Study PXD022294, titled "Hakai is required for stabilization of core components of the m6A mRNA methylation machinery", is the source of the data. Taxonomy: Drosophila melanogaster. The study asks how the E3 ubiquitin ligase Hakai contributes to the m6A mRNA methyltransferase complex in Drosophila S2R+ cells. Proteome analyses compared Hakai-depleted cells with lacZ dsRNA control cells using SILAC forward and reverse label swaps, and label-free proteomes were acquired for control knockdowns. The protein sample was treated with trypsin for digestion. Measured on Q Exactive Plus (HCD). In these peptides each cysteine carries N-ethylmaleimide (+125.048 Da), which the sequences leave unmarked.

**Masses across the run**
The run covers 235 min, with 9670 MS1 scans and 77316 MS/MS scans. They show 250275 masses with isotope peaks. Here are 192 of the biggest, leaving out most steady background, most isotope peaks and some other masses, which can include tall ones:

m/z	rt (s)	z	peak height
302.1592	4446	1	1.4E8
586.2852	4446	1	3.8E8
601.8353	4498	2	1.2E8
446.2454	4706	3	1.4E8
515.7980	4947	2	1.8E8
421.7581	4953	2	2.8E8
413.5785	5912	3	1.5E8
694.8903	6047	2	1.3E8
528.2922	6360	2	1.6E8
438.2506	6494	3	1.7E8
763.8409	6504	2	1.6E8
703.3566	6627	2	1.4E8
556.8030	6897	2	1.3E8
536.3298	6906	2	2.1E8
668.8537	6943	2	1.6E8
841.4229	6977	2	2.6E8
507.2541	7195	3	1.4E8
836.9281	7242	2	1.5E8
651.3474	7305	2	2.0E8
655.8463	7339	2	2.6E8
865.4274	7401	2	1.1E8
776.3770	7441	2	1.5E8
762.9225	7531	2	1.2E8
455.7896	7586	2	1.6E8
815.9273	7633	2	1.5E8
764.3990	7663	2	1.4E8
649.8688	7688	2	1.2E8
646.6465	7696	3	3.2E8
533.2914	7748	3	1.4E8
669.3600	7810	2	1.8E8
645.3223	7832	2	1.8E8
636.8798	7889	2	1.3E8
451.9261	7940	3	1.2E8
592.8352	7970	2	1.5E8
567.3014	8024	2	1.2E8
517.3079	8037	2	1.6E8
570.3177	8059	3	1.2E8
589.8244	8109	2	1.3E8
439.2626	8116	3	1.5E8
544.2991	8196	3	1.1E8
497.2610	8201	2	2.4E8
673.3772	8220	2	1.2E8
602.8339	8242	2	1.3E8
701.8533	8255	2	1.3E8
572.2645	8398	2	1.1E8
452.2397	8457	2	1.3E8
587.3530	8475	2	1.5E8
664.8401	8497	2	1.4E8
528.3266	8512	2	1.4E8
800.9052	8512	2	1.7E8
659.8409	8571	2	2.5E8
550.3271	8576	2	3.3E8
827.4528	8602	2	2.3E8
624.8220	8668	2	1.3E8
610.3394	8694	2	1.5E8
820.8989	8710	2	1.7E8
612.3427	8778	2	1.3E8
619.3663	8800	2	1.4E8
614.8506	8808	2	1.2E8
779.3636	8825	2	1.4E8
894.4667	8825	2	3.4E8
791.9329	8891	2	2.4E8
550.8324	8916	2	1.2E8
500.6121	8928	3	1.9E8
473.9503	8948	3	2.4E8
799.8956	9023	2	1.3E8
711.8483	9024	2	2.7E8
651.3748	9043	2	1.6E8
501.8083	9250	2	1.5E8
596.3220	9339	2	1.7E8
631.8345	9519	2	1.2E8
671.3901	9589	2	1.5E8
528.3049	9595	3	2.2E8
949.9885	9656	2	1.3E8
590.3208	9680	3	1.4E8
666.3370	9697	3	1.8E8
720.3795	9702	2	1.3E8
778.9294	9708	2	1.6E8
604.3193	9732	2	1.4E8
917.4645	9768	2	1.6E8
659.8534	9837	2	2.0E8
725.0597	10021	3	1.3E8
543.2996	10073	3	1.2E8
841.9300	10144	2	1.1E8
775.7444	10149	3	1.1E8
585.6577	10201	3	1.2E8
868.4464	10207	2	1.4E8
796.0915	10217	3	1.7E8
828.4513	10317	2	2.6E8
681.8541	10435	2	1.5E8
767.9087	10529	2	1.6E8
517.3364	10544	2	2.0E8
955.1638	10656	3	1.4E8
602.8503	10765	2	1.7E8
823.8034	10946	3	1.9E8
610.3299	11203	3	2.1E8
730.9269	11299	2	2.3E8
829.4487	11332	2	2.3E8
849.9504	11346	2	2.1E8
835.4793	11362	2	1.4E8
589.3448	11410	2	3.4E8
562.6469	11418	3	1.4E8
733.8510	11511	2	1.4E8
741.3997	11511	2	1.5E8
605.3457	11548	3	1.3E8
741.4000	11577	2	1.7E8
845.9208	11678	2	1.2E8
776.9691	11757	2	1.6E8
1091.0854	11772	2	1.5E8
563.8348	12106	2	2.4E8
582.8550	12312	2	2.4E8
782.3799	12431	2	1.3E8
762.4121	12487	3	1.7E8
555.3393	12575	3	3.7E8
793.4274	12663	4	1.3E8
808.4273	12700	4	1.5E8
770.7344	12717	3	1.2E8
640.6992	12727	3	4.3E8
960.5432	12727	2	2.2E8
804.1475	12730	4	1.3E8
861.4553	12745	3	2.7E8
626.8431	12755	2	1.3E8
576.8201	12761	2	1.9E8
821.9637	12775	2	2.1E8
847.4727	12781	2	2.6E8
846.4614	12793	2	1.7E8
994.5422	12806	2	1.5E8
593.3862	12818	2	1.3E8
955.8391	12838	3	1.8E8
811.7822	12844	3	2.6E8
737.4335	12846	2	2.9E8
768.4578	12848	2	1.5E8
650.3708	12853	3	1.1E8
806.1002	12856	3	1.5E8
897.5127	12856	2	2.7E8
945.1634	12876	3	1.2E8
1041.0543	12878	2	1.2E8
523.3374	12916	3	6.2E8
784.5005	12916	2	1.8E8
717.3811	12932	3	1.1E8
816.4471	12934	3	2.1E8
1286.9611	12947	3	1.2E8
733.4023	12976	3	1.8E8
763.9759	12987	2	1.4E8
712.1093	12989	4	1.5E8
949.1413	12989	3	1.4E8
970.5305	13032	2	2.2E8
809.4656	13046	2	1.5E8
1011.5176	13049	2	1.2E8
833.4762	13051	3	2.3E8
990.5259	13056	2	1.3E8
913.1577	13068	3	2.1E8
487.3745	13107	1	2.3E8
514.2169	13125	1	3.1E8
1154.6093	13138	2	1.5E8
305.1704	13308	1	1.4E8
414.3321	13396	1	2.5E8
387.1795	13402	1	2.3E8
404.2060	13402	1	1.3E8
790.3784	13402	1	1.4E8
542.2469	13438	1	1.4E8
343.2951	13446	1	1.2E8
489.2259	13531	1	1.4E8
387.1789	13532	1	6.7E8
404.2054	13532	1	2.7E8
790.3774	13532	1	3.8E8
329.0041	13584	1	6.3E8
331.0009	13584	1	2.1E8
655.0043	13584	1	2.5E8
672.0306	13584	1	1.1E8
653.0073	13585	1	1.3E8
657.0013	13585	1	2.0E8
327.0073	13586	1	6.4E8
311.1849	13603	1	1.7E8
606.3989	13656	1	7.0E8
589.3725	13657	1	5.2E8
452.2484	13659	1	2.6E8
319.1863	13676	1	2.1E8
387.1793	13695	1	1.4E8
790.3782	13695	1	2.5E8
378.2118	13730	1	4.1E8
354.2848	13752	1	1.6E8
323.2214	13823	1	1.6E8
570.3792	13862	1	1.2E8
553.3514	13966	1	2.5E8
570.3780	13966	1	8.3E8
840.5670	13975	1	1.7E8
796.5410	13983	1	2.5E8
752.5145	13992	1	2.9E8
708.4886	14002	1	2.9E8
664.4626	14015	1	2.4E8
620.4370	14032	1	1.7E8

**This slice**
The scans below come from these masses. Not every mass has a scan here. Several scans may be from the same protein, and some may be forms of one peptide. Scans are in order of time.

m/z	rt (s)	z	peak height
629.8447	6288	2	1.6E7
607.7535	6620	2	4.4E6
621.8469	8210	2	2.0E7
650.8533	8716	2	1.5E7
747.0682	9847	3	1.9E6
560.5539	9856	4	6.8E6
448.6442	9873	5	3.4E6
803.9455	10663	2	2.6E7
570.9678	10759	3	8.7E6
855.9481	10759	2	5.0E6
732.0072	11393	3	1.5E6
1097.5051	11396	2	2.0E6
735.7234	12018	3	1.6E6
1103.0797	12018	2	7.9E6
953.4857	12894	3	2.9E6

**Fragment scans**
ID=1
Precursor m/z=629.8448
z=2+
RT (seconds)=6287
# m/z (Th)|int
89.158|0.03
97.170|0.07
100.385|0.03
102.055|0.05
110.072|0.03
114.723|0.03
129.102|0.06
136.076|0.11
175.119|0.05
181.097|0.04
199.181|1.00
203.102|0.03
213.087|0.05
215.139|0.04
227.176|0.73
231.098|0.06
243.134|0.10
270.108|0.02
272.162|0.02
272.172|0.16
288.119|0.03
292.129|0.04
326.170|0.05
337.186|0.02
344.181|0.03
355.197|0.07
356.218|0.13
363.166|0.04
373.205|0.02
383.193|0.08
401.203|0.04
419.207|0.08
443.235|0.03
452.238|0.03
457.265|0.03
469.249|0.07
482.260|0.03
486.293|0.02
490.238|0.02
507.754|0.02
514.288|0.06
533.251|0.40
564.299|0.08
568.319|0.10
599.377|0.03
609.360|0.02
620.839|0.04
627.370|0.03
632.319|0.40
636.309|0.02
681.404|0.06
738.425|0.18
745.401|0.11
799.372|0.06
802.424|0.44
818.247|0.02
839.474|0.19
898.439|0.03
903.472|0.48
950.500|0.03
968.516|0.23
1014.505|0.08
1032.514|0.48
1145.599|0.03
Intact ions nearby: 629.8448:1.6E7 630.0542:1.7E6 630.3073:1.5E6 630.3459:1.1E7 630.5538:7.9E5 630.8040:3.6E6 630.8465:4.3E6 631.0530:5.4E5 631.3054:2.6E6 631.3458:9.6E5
Interpretation: LLETGLVNM(+15.99)PR
Assignment confidence: almost certain, 99%
From: Protein MON2 homolog (mon2, Q9VLT1)
Fragment matches: 102.06 immonium E; 175.12 y1; 199.18 a2; 203.10 int ET-CO; 213.09 int ET-H2O; 215.14 int LE-CO; 227.18 b2; 231.10 int ET; 243.13 int LE; 270.11 int ETG-H2O; 272.16 int TGL; 272.17 y2; 288.12 int ETG; 326.17 int LET-H2O; 344.18 int LET; 356.22 b3; 373.21 y6^2; 401.20 int LETG; 419.21 y3; 443.24 y8-H2O^2; 452.24 y8^2; 457.27 b4; 469.25 y4-CH4SO; 486.29 a5; 507.75 y9-H2O^2; 514.29 b5; 533.25 y4; 564.30 y10-H2O^2; 568.32 y5-CH4SO; 599.38 a6; 609.36 b6-H2O; 620.84 prec-H2O^2; 627.37 b6; 632.32 y5; 681.40 y6-CH4SO; 738.43 y7-CH4SO; 745.40 y6; 802.42 y7; 839.47 y8-CH4SO; 903.47 y8; 968.52 y9-CH4SO; 1014.51 y9-H2O; 1032.51 y9; 1145.60 y10
Further peaks fit a co-eluting peptide: YQAVYEFNAR, 2+, precursor 630.80. Ions: 292.13 b2; 363.17 b3; 636.31 y5; 799.37 y6; 898.44 y7

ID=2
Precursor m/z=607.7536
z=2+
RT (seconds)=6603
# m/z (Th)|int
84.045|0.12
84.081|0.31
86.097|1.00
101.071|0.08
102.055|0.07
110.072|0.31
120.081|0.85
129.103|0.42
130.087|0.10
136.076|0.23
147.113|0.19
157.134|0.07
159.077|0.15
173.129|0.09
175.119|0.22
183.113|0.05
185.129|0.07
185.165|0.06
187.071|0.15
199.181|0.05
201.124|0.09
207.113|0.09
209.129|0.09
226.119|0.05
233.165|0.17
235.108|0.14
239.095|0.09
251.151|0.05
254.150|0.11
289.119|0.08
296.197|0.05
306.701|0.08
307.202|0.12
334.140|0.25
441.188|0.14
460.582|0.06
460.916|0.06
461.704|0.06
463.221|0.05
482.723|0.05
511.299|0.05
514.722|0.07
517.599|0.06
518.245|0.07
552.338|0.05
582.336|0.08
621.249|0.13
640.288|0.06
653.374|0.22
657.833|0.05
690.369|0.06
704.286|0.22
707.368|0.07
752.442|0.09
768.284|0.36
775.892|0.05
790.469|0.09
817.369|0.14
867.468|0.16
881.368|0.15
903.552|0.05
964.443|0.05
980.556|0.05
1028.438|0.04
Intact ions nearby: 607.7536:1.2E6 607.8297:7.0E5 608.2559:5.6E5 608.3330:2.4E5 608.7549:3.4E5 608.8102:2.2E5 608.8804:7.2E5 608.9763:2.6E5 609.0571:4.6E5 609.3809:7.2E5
Interpretation: DAFIM(+15.99)AM(+15.99)CR
Assignment confidence: almost certain, 99%
From: Protein MON2 homolog (mon2, Q9VLT1)
Fragment matches: 86.10 immonium L/I; 120.08 immonium F; 159.08 a2; 175.12 y1; 187.07 b2; 334.14 b3; 441.19 y6^2; 482.72 y7-CH4SO^2; 514.72 y7^2; 621.25 y4; 704.29 y5-CH4SO; 768.28 y5; 817.37 y6-CH4SO; 881.37 y6; 964.44 y7-CH4SO; 1028.44 y7

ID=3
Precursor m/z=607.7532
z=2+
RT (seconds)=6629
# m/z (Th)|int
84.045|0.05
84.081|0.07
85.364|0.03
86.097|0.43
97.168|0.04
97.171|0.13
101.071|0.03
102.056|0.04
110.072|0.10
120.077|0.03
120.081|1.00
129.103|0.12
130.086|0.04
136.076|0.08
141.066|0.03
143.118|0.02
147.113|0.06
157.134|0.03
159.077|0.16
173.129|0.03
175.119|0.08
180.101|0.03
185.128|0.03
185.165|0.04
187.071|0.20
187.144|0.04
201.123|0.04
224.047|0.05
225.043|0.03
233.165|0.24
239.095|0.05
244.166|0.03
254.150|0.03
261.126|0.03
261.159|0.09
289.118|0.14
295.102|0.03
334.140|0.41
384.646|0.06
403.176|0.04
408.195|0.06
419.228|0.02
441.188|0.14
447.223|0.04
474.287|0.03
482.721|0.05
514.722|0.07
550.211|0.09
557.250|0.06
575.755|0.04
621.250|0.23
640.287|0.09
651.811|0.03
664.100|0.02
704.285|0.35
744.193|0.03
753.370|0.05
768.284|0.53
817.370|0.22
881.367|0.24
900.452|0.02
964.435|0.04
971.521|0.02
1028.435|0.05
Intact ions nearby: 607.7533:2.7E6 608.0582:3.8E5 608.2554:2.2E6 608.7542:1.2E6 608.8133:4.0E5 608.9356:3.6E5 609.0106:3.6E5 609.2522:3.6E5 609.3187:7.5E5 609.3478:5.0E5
The same precursor as scan 2 and at about the same time. Recurring here: that scan's b3, y1, y4, y5, y6, y6^2, y7 and y7^2.
Interpretation: DAFIM(+15.99)AM(+15.99)CR
Assignment confidence: almost certain, 99%
From: Protein MON2 homolog (mon2, Q9VLT1)
Fragment matches: 86.10 immonium L/I; 120.08 immonium F; 159.08 a2; 175.12 y1; 187.07 b2; 233.17 int FI-CO; 261.13 int IM(+15.99); 261.16 int FI; 334.14 b3; 384.65 y5^2; 403.18 y2; 408.20 int FIM(+15.99); 419.23 a4; 441.19 y6^2; 447.22 b4; 482.72 y7-CH4SO^2; 514.72 y7^2; 550.21 y3; 557.25 y4-CH4SO; 575.76 prec-CH4SO^2; 621.25 y4; 704.29 y5-CH4SO; 768.28 y5; 817.37 y6-CH4SO; 881.37 y6; 964.44 y7-CH4SO; 1028.44 y7

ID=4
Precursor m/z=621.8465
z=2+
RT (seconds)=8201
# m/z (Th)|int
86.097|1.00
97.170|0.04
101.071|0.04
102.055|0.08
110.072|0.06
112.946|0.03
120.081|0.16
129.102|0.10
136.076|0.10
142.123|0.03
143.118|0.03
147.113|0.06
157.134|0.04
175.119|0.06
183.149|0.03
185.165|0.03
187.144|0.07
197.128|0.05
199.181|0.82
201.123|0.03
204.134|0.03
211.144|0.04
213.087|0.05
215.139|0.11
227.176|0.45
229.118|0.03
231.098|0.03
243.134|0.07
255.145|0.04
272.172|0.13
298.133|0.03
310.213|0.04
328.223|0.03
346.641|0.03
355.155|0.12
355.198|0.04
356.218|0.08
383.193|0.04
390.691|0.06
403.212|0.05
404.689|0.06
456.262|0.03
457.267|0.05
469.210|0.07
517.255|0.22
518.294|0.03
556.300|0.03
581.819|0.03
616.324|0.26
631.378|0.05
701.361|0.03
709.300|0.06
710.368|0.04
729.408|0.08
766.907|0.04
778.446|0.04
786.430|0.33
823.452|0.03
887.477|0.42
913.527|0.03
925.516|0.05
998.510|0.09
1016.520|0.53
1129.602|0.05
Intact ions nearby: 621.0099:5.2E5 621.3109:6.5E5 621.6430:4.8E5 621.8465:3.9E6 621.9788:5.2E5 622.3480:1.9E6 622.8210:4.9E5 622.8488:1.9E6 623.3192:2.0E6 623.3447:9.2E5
Compared with scan 1, the neutral mass is about 16.00 Da lighter. Recurring here: scan 1's b2, b3, b4, y1 and y2. Moved by the same mass: that scan's y3 to 403.21, y4 to 517.26, y5 to 616.32, y6 to 729.41, y7 to 786.43.
Interpretation: LLETGLVNMPR
Assignment confidence: almost certain, 99%
From: Protein MON2 homolog (mon2, Q9VLT1)
Fragment matches: 86.10 immonium L/I; 102.06 immonium E; 175.12 y1; 199.18 a2; 213.09 int ET-H2O; 215.14 int LE-CO; 227.18 b2; 231.10 int ET; 243.13 int LE; 255.15 y2-NH3; 272.17 y2; 328.22 a3; 356.22 b3; 403.21 y3; 457.27 b4; 517.26 y4; 556.30 y10-H2O^2; 616.32 y5; 729.41 y6; 786.43 y7; 823.45 b8-NH3; 887.48 y8; 998.51 y9-H2O; 1016.52 y9; 1129.60 y10

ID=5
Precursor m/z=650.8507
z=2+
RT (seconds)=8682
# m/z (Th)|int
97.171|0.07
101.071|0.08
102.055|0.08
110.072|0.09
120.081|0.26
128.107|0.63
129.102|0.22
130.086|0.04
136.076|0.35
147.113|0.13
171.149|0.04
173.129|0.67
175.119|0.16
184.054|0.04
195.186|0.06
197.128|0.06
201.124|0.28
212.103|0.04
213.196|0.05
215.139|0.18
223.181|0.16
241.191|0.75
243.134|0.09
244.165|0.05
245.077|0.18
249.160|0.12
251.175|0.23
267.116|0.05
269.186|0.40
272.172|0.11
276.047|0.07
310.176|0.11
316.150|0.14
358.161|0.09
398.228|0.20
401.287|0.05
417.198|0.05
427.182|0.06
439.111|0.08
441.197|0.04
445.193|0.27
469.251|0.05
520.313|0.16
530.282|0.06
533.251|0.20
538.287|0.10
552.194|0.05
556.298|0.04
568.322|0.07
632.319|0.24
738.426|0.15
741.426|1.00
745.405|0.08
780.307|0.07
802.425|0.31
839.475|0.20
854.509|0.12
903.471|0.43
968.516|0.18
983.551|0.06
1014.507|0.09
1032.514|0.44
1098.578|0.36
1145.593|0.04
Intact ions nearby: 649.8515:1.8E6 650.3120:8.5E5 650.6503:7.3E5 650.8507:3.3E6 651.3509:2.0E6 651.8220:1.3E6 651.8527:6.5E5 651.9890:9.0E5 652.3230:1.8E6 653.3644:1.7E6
Relative to scan 1, this peptide measures about 42.01 Da heavier. Recurring here: scan 1's y2, y4, y5, y6, y7, y8, y9 and y10. Moved by the same mass: scan 1's b2 to 269.19, b3 to 398.23, b5 to 556.30.
Interpretation: (+42.01)-LLETGLVNM(+15.99)PR
Assignment confidence: more likely than not, 80%
Lower-ranked matches: something else [less likely, 20%]
From: Protein MON2 homolog (mon2, Q9VLT1), if the peptide is right
Fragment matches: 102.06 immonium E; 128.11 a1; 175.12 y1; 241.19 a2; 251.18 b2-H2O; 269.19 b2; 272.17 y2; 398.23 b3; 469.25 y4-CH4SO; 533.25 y4; 538.29 b5-H2O; 556.30 b5; 568.32 y5-CH4SO; 632.32 y5; 738.43 y7-CH4SO; 745.41 y6; 802.43 y7; 839.48 y8-CH4SO; 903.47 y8; 968.52 y9-CH4SO; 1014.51 y9-H2O; 1032.51 y9; 1145.59 y10

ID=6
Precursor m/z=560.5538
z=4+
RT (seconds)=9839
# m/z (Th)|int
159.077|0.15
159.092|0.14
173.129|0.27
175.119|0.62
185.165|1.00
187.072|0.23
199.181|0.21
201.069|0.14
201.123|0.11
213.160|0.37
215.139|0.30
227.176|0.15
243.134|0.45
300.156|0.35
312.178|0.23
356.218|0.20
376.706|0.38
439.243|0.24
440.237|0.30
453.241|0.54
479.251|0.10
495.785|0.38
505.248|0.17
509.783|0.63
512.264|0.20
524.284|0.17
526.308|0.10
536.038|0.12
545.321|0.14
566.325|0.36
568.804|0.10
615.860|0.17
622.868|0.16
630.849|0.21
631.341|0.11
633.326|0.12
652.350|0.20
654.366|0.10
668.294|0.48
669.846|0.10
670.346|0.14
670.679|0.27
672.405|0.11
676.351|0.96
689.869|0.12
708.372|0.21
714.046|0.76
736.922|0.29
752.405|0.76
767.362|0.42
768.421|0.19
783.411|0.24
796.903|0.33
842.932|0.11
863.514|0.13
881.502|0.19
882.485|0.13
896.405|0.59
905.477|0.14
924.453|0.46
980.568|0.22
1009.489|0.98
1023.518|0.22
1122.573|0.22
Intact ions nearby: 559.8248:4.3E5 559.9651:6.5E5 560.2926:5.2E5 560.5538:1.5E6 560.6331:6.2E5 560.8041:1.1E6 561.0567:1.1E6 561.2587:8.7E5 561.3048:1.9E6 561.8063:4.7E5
Interpretation: VLWRPLTNHLLEVCQHR
Assignment confidence: almost certain, 99%
From: Protein MON2 homolog (mon2, Q9VLT1)
Fragment matches: 159.09 immonium W; 175.12 y1; 185.17 a2; 199.18 int LL-CO; 213.16 b2; 215.14 int LT; 227.18 int LL; 243.13 int LE; 312.18 y2; 356.22 int LLE; 440.24 y3; 505.25 y7^2; 615.86 b10^2; 668.29 y4; 672.41 b11^2; 676.35 y15^3; 714.05 y16^3; 736.92 b12^2; 767.36 y5; 842.93 y13^2; 896.41 y6; 980.57 b8; 1009.49 y7; 1122.57 y8
Further peaks fit a co-eluting peptide: DAILEIVGDPETLHR, 3+, precursor 559.97. Ions: 187.07 b2; 300.16 b3; 526.31 y4; 752.41 y6; 924.45 y8; 1023.52 y9

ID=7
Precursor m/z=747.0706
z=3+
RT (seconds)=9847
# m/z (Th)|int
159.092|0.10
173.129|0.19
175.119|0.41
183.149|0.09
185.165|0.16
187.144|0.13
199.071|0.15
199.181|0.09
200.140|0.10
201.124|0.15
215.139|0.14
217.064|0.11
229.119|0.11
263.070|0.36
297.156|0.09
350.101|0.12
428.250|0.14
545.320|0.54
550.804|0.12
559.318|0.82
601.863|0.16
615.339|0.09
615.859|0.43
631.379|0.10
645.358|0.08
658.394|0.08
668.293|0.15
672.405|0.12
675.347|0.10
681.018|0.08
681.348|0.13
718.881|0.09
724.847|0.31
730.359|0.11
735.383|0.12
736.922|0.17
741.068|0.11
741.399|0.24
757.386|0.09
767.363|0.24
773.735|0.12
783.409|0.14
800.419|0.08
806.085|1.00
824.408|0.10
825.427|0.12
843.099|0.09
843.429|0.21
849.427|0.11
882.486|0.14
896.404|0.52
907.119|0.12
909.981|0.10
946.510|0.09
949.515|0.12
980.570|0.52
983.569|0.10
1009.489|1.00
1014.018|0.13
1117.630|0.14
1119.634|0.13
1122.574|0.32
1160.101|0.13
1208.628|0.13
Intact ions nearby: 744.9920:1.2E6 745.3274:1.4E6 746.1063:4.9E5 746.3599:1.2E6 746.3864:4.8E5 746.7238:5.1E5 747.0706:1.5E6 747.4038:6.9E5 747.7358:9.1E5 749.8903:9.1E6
Same neutral mass as scan 6, at another charge and at about the same time. The peaks in common include scan 6's b11^2, b12^2, y1, y4, y5, y6, y7 and y8.
Interpretation: VLWRPLTNHLLEVCQHR
Assignment confidence: almost certain, 99%
From: Protein MON2 homolog (mon2, Q9VLT1)
Fragment matches: 159.09 immonium W; 175.12 y1; 185.17 a2; 187.14 int LT-CO; 201.12 int EV-CO; 215.14 int LT; 229.12 int EV; 550.80 b9-NH3^2; 559.32 b9^2; 615.86 b10^2; 668.29 y4; 672.41 b11^2; 736.92 b12^2; 741.07 prec-H2O^3; 741.40 prec-NH3^3; 767.36 y5; 896.40 y6; 980.57 b8; 1009.49 y7; 1014.02 y15^2; 1117.63 b9; 1122.57 y8

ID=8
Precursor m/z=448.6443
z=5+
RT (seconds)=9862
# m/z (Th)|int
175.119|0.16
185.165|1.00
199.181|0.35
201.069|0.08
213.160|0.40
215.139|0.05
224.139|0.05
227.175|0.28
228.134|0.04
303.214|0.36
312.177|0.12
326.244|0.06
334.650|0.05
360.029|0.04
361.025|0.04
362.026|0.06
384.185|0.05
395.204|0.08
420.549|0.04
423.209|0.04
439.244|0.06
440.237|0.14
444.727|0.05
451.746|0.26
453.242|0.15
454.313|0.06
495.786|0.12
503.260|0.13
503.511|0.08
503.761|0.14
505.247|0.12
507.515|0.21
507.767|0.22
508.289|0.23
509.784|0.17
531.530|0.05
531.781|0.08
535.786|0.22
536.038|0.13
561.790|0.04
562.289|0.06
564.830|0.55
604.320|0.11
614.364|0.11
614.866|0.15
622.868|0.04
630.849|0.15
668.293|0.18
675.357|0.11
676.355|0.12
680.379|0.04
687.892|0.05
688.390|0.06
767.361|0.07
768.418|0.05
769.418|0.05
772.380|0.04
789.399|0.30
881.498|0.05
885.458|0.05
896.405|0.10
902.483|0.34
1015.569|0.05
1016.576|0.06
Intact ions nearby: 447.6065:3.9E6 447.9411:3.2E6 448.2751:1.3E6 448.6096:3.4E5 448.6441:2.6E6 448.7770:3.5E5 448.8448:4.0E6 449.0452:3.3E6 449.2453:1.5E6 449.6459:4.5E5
The same neutral mass as scan 6, in a different charge state and at about the same time. Recurring here: that scan's y1, y2, y3, y4, y5, y6, y7^2 and y15^3.
Interpretation: VLWRPLTNHLLEVCQHR
Assignment confidence: almost certain, 99%
From: Protein MON2 homolog (mon2, Q9VLT1)
Fragment matches: 175.12 y1; 185.17 a2; 213.16 b2; 312.18 y2; 334.65 y4^2; 384.19 y5^2; 420.55 y9^3; 423.21 y3-NH3; 440.24 y3; 505.25 y7^2; 561.79 y8^2; 562.29 y13^3; 668.29 y4; 676.36 y15^3; 767.36 y5; 896.41 y6

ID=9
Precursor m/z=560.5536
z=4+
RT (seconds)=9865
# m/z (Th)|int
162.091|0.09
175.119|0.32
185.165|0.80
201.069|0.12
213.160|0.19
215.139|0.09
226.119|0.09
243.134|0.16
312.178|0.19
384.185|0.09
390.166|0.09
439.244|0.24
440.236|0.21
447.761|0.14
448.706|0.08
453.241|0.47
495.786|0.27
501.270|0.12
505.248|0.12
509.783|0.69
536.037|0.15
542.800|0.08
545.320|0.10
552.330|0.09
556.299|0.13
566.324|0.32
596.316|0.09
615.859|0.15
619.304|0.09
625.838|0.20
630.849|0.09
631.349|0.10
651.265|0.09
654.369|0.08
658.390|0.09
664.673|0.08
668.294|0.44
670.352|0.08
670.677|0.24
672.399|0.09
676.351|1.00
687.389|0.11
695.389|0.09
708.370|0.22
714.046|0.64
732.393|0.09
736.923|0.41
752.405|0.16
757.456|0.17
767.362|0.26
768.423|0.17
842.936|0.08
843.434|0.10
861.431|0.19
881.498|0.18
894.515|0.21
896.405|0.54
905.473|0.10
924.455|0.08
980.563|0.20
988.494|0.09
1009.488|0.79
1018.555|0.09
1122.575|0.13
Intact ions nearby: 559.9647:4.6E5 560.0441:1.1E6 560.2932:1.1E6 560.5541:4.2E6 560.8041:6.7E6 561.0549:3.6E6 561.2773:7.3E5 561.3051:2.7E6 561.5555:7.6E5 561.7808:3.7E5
The same neutral mass as scan 8, at another charge and at about the same time. The peaks in common include scan 8's y2, y3, y4, y5, y5^2, y6, y7^2 and y15^3.
Interpretation: VLWRPLTNHLLEVCQHR
Assignment confidence: almost certain, 99%
From: Protein MON2 homolog (mon2, Q9VLT1)
Fragment matches: 175.12 y1; 185.17 a2; 213.16 b2; 215.14 int LT; 243.13 int LE; 312.18 y2; 384.19 y5^2; 440.24 y3; 448.71 y6^2; 505.25 y7^2; 556.30 prec-NH3^4; 615.86 b10^2; 651.27 y4-NH3; 668.29 y4; 672.40 b11^2; 676.35 y15^3; 714.05 y16^3; 736.92 b12^2; 767.36 y5; 842.94 y13^2; 843.43 y13^2 M+1; 896.41 y6; 980.56 b8; 1009.49 y7; 1122.58 y8

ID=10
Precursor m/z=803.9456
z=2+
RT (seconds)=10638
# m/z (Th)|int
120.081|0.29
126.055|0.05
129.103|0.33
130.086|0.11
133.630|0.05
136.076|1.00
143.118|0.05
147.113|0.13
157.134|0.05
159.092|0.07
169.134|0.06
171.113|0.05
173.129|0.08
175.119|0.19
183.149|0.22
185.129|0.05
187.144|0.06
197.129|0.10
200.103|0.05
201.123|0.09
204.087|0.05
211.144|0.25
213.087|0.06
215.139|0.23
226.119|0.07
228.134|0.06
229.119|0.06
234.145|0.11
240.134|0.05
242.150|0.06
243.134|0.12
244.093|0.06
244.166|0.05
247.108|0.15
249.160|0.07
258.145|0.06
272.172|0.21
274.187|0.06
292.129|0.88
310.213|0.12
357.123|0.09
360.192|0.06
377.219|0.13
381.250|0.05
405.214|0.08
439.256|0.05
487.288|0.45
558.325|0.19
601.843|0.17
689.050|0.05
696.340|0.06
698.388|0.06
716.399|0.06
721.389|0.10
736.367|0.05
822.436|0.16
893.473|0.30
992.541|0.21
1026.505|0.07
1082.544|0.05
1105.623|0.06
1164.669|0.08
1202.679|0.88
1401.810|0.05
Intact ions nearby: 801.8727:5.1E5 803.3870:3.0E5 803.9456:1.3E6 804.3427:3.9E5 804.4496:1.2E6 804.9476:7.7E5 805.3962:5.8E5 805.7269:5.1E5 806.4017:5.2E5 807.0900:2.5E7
Interpretation: GAYLPLVATYAPGVSK
Assignment confidence: almost certain, 99%
From: Protein MON2 homolog (mon2, Q9VLT1)
Fragment matches: 129.10 y1-H2O; 130.09 y1-NH3; 136.08 immonium Y; 143.12 int VA-CO; 147.11 y1; 171.11 int VA; 183.15 int LP-CO; 211.14 int LP; 226.12 int APG; 234.15 y2; 292.13 b3; 310.21 int PLV; 377.22 a4; 381.25 int PLVA; 405.21 b4; 487.29 y5; 558.33 y6; 601.84 y12^2; 721.39 y7; 822.44 y8; 893.47 y9; 992.54 y10; 1105.62 y11; 1202.68 y12

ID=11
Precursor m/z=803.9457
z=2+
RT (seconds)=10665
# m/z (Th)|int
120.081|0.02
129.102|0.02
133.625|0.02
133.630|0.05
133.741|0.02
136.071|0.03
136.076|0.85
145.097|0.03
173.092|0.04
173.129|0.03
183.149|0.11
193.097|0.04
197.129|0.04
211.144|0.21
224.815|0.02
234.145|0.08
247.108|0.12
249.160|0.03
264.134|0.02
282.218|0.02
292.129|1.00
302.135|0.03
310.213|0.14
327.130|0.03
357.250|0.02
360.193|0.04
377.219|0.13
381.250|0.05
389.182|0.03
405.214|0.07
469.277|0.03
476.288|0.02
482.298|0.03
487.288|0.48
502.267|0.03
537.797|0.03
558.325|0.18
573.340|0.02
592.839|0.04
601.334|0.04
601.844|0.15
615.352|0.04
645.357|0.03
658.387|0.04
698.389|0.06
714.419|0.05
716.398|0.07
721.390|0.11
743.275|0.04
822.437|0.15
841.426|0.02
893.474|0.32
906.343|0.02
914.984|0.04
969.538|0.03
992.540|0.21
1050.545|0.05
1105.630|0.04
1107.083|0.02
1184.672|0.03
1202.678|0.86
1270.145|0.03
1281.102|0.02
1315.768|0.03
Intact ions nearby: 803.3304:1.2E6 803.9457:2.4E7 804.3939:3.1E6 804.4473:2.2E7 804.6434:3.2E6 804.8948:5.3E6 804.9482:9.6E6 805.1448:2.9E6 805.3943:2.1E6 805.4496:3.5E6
Same precursor as scan 10 and at about the same time. Shared peaks include scan 10's y6, y7, y8, y9, y10, y11, y12 and y12^2.
Interpretation: GAYLPLVATYAPGVSK
Assignment confidence: almost certain, 99%
From: Protein MON2 homolog (mon2, Q9VLT1)
Fragment matches: 129.10 y1-H2O; 136.08 immonium Y; 145.10 int AT-CO; 173.09 int AT; 183.15 int LP-CO; 211.14 int LP; 234.15 y2; 264.13 a3; 292.13 b3; 310.21 int PLV; 377.22 a4; 381.25 int PLVA; 389.18 int YAPG; 405.21 b4; 469.28 y5-H2O; 482.30 int PLVAT; 487.29 y5; 502.27 b5; 558.33 y6; 592.84 y12-H2O^2; 601.84 y12^2; 615.35 b6; 645.36 int PLVATY; 658.39 y13^2; 714.42 b7; 721.39 y7; 822.44 y8; 893.47 y9; 992.54 y10; 1105.63 y11; 1184.67 y12-H2O; 1202.68 y12; 1315.77 y13

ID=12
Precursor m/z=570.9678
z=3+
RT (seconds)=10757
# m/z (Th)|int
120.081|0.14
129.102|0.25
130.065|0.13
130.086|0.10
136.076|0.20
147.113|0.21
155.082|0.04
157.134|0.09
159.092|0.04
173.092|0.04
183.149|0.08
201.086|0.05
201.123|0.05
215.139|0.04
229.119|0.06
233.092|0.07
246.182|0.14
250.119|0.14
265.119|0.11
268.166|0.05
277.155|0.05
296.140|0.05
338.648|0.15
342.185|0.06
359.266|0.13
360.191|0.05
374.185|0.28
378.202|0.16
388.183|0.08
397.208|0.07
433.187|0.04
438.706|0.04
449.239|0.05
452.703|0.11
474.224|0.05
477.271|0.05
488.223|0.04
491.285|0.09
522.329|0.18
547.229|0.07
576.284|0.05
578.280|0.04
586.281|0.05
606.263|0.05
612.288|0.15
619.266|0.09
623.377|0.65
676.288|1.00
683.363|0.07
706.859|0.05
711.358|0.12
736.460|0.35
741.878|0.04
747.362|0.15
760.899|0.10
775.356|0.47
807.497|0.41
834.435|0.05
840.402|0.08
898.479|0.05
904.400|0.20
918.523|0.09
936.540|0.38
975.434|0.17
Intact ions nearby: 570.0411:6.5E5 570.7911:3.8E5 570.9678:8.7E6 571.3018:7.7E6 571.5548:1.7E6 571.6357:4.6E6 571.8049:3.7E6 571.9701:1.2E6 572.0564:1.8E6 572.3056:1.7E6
Interpretation: M(+15.99)REWGVEAITYLVK
Assignment confidence: almost certain, 99%
From: Protein MON2 homolog (mon2, Q9VLT1)
Fragment matches: 129.10 y1-H2O; 130.09 y1-NH3; 136.08 immonium Y; 147.11 y1; 159.09 immonium W; 173.09 int EA-CO; 201.09 int EA; 201.12 int VE-CO; 215.14 int IT; 229.12 int VE; 246.18 y2; 265.12 int TY; 277.16 int YL; 338.65 b5^2; 359.27 y3; 360.19 int ITY-H2O; 378.20 int ITY; 388.18 b6^2; 433.19 b3; 449.24 int AITY; 452.70 b7^2; 477.27 int TYLV; 488.22 b8^2; 491.29 int ITYL; 522.33 y4; 586.28 b10-H2O^2; 612.29 b5-CH4SO; 619.27 b4; 623.38 y5; 676.29 b5; 711.36 b6-CH4SO; 736.46 y6; 747.36 a6; 775.36 b6; 807.50 y7; 840.40 b7-CH4SO; 904.40 b7; 918.52 y8-H2O; 936.54 y8; 975.43 b8

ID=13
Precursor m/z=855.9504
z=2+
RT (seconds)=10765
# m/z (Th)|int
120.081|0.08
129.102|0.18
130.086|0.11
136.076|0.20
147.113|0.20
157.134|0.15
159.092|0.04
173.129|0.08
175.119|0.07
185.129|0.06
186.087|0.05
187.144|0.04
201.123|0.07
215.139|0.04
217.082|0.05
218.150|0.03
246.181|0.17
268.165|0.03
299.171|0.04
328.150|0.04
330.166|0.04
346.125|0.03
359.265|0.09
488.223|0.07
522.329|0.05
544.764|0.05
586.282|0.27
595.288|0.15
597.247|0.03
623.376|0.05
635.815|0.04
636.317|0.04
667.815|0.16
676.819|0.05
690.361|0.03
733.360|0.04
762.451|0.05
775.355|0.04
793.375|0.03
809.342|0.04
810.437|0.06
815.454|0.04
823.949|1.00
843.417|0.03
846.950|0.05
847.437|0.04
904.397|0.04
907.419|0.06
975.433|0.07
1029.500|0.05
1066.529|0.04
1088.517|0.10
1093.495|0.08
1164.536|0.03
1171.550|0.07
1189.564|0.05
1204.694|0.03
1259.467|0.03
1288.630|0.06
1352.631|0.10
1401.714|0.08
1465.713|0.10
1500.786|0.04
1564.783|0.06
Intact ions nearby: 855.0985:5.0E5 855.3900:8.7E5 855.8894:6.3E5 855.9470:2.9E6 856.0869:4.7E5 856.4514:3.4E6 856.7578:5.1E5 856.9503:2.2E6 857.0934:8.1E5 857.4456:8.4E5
The same neutral mass as scan 12, at another charge and at about the same time. Shared peaks include that scan's b7, b8, b8^2, y1, y2, y3, y4 and y5.
Interpretation: M(+15.99)REWGVEAITYLVK
Assignment confidence: almost certain, 99%
From: Protein MON2 homolog (mon2, Q9VLT1)
Fragment matches: 129.10 y1-H2O; 130.09 y1-NH3; 136.08 immonium Y; 147.11 y1; 157.13 int AI-CO; 159.09 immonium W; 185.13 int AI; 187.14 int IT-CO; 215.14 int IT; 246.18 y2; 359.27 y3; 488.22 b8^2; 522.33 y4; 544.76 b9^2; 586.28 b10-H2O^2; 595.29 b10^2; 623.38 y5; 667.82 b11-H2O^2; 676.82 b11^2; 733.36 b12^2; 775.36 b6; 823.95 prec-CH4SO^2; 846.95 prec-H2O^2; 847.44 prec-NH3^2; 904.40 b7; 975.43 b8; 1088.52 b9; 1171.55 b10-H2O; 1189.56 b10; 1288.63 b11-CH4SO; 1352.63 b11; 1401.71 b12-CH4SO; 1465.71 b12; 1500.79 b13-CH4SO; 1564.78 b13
Further peaks fit a co-eluting peptide: SLSEEAWNDLM(+15.99)EAAK, 2+, precursor 855.39. Ions: 201.12 b2; 218.15 y2; 793.38 y7; 907.42 y8; 1093.50 y9; 1164.54 y10

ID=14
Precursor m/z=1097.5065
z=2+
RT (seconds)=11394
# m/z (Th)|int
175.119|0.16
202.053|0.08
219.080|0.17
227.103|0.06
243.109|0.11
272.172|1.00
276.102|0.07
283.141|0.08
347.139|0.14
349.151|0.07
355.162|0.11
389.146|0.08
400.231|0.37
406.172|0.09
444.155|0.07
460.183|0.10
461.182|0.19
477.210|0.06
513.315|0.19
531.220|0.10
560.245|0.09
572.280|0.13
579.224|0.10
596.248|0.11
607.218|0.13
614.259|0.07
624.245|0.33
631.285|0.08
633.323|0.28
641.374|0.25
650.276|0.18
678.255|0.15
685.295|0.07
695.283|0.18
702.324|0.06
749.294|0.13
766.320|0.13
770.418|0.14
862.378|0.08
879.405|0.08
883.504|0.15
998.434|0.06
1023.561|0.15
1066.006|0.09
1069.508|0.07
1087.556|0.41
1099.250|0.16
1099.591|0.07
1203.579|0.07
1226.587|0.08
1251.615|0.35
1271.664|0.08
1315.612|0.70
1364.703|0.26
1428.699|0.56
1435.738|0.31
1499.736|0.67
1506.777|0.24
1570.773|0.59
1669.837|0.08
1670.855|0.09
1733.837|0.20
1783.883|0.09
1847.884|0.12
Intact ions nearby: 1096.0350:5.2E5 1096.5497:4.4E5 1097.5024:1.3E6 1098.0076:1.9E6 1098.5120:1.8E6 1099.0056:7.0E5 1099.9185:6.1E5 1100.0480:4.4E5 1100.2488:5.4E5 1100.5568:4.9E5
Interpretation: AM(+15.99)QNYAALCGM(+15.99)LEQLQPR
Assignment confidence: almost certain, 99%
From: Protein MON2 homolog (mon2, Q9VLT1)
Fragment matches: 175.12 y1; 219.08 b2; 243.11 int QN; 272.17 y2; 276.10 int M(+15.99)Q; 283.14 b3-CH4SO; 347.14 b3; 349.15 int NYA; 400.23 y3; 406.17 int QNY; 444.16 b4-NH3; 461.18 b4; 477.21 int QNYA; 513.32 y4; 560.25 b5-CH4SO; 596.25 a5; 607.22 b5-NH3; 624.25 b5; 631.29 b6-CH4SO; 641.37 y5; 678.26 b6-NH3; 695.28 b6; 702.32 b7-CH4SO; 749.29 b7-NH3; 766.32 b7; 770.42 y6; 862.38 b8-NH3; 879.41 b8; 883.50 y7; 1023.56 y9-CH4SO; 1087.56 y9; 1251.62 y10-CH4SO; 1315.61 y10; 1364.70 y11-CH4SO; 1428.70 y11; 1435.74 y12-CH4SO; 1499.74 y12; 1506.78 y13-CH4SO; 1570.77 y13; 1669.84 y14-CH4SO; 1733.84 y14; 1783.88 y15-CH4SO; 1847.88 y15

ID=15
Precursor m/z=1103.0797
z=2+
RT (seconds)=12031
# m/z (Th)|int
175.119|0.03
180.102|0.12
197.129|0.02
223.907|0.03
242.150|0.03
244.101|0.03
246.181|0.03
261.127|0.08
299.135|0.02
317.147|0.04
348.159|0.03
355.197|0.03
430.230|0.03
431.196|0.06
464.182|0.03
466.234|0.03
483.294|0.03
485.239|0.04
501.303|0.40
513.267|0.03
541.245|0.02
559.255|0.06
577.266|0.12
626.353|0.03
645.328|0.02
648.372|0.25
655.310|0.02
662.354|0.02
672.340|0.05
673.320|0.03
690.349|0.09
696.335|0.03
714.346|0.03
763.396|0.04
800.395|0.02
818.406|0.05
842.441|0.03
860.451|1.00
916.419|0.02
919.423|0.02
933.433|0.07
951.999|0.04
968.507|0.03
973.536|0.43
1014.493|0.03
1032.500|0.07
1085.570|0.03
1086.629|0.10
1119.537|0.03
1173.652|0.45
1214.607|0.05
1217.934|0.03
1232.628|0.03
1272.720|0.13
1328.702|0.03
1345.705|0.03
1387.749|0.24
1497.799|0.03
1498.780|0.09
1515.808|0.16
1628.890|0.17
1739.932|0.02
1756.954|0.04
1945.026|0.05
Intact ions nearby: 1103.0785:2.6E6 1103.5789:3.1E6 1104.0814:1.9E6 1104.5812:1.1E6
Interpretation: LM(+15.99)STQLQDVSILPDFPGTVK
Assignment confidence: almost certain, 99%
From: Protein MON2 homolog (mon2, Q9VLT1)
Fragment matches: 197.13 b2-CH4SO; 242.15 int QL; 246.18 y2; 261.13 b2; 299.14 int STQ-H2O; 317.15 int STQ; 348.16 b3; 355.20 int PGTV; 430.23 int STQL; 431.20 b4-H2O; 464.18 int M(+15.99)STQ; 483.29 y5-H2O; 485.24 int QLQD; 501.30 y5; 513.27 b5-CH4SO; 559.26 b5-H2O; 577.27 b5; 626.35 b6-CH4SO; 648.37 y6; 662.35 a6; 672.34 b6-H2O; 673.32 b6-NH3; 690.35 b6; 763.40 y7; 800.40 b7-H2O; 818.41 b7; 842.44 y8-H2O; 860.45 y8; 933.43 b8; 968.51 b9-CH4SO; 973.54 y9; 1014.49 b9-H2O; 1032.50 b9; 1086.63 y10; 1119.54 b10; 1173.65 y11; 1214.61 b11-H2O; 1232.63 b11; 1272.72 y12; 1345.71 b12; 1387.75 y13; 1497.80 y14-H2O; 1498.78 y14-NH3; 1515.81 y14; 1628.89 y15; 1739.93 y16-NH3; 1756.95 y16; 1945.03 y18

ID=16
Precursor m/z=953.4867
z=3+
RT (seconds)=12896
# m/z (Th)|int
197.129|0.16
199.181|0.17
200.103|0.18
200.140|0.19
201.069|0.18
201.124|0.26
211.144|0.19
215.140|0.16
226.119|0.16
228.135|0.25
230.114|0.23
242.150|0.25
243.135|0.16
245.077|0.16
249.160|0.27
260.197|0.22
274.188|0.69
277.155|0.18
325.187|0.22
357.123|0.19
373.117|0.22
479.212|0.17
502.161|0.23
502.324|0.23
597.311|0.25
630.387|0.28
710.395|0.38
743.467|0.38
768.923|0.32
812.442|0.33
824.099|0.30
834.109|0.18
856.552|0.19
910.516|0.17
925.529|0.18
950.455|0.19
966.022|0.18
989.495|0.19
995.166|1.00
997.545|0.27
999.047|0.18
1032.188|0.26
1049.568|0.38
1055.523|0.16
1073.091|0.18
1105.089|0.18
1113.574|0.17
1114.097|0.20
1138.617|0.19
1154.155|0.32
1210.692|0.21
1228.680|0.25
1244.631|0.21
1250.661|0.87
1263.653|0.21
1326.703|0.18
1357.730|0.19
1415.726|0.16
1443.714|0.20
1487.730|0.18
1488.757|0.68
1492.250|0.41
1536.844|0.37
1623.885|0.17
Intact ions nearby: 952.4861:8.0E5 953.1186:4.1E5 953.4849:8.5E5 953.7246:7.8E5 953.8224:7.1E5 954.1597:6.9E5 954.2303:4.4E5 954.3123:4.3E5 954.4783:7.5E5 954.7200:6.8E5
Interpretation: ENM(+15.99)ELQTM(+15.99)LLSPLSELSTVLHADVR
Assignment confidence: highly likely, 90%
From: Protein MON2 homolog (mon2, Q9VLT1)
Fragment matches: 274.19 y2; 373.12 b3-H2O; 502.16 b4-H2O; 597.31 y5; 710.40 y6; 768.92 y14^2; 812.44 y15^2; 910.52 y8; 925.53 y17^2; 997.55 y9; 999.05 y18^2; 1049.57 y19^2; 1105.09 y20-NH3^2; 1326.70 y12; 1536.84 y14; 1623.89 y15

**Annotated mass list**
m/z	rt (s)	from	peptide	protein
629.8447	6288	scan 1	LLETGLVNM(+15.99)PR	mon2
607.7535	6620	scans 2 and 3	DAFIM(+15.99)AM(+15.99)CR	mon2
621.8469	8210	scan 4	LLETGLVNMPR	mon2
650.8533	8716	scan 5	(+42.01)-LLETGLVNM(+15.99)PR (uncertain)	mon2, if the peptide is right
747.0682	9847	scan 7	VLWRPLTNHLLEVCQHR	mon2
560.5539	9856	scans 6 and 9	VLWRPLTNHLLEVCQHR	mon2
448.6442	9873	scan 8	VLWRPLTNHLLEVCQHR	mon2
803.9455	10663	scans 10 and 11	GAYLPLVATYAPGVSK	mon2
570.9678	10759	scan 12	M(+15.99)REWGVEAITYLVK	mon2
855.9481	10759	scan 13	M(+15.99)REWGVEAITYLVK	mon2
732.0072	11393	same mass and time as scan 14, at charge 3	AM(+15.99)QNYAALCGM(+15.99)LEQLQPR	mon2
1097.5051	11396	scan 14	AM(+15.99)QNYAALCGM(+15.99)LEQLQPR	mon2
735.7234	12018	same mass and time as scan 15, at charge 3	LM(+15.99)STQLQDVSILPDFPGTVK	mon2
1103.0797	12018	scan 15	LM(+15.99)STQLQDVSILPDFPGTVK	mon2
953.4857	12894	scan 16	ENM(+15.99)ELQTM(+15.99)LLSPLSELSTVLHADVR	mon2

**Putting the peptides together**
- Scans 1, 2, 3, 4, 6, 7, 8, 9, 10, 11, 12, 13, 14, 15 and 16: 8 peptides of Protein MON2 homolog (mon2, Q9VLT1). These scans cover residues 437-452, 549-575, 776-786, 789-805, 809-822, 835-859 and 964-983 of its 1684 residues. Scan 5 may belong here too.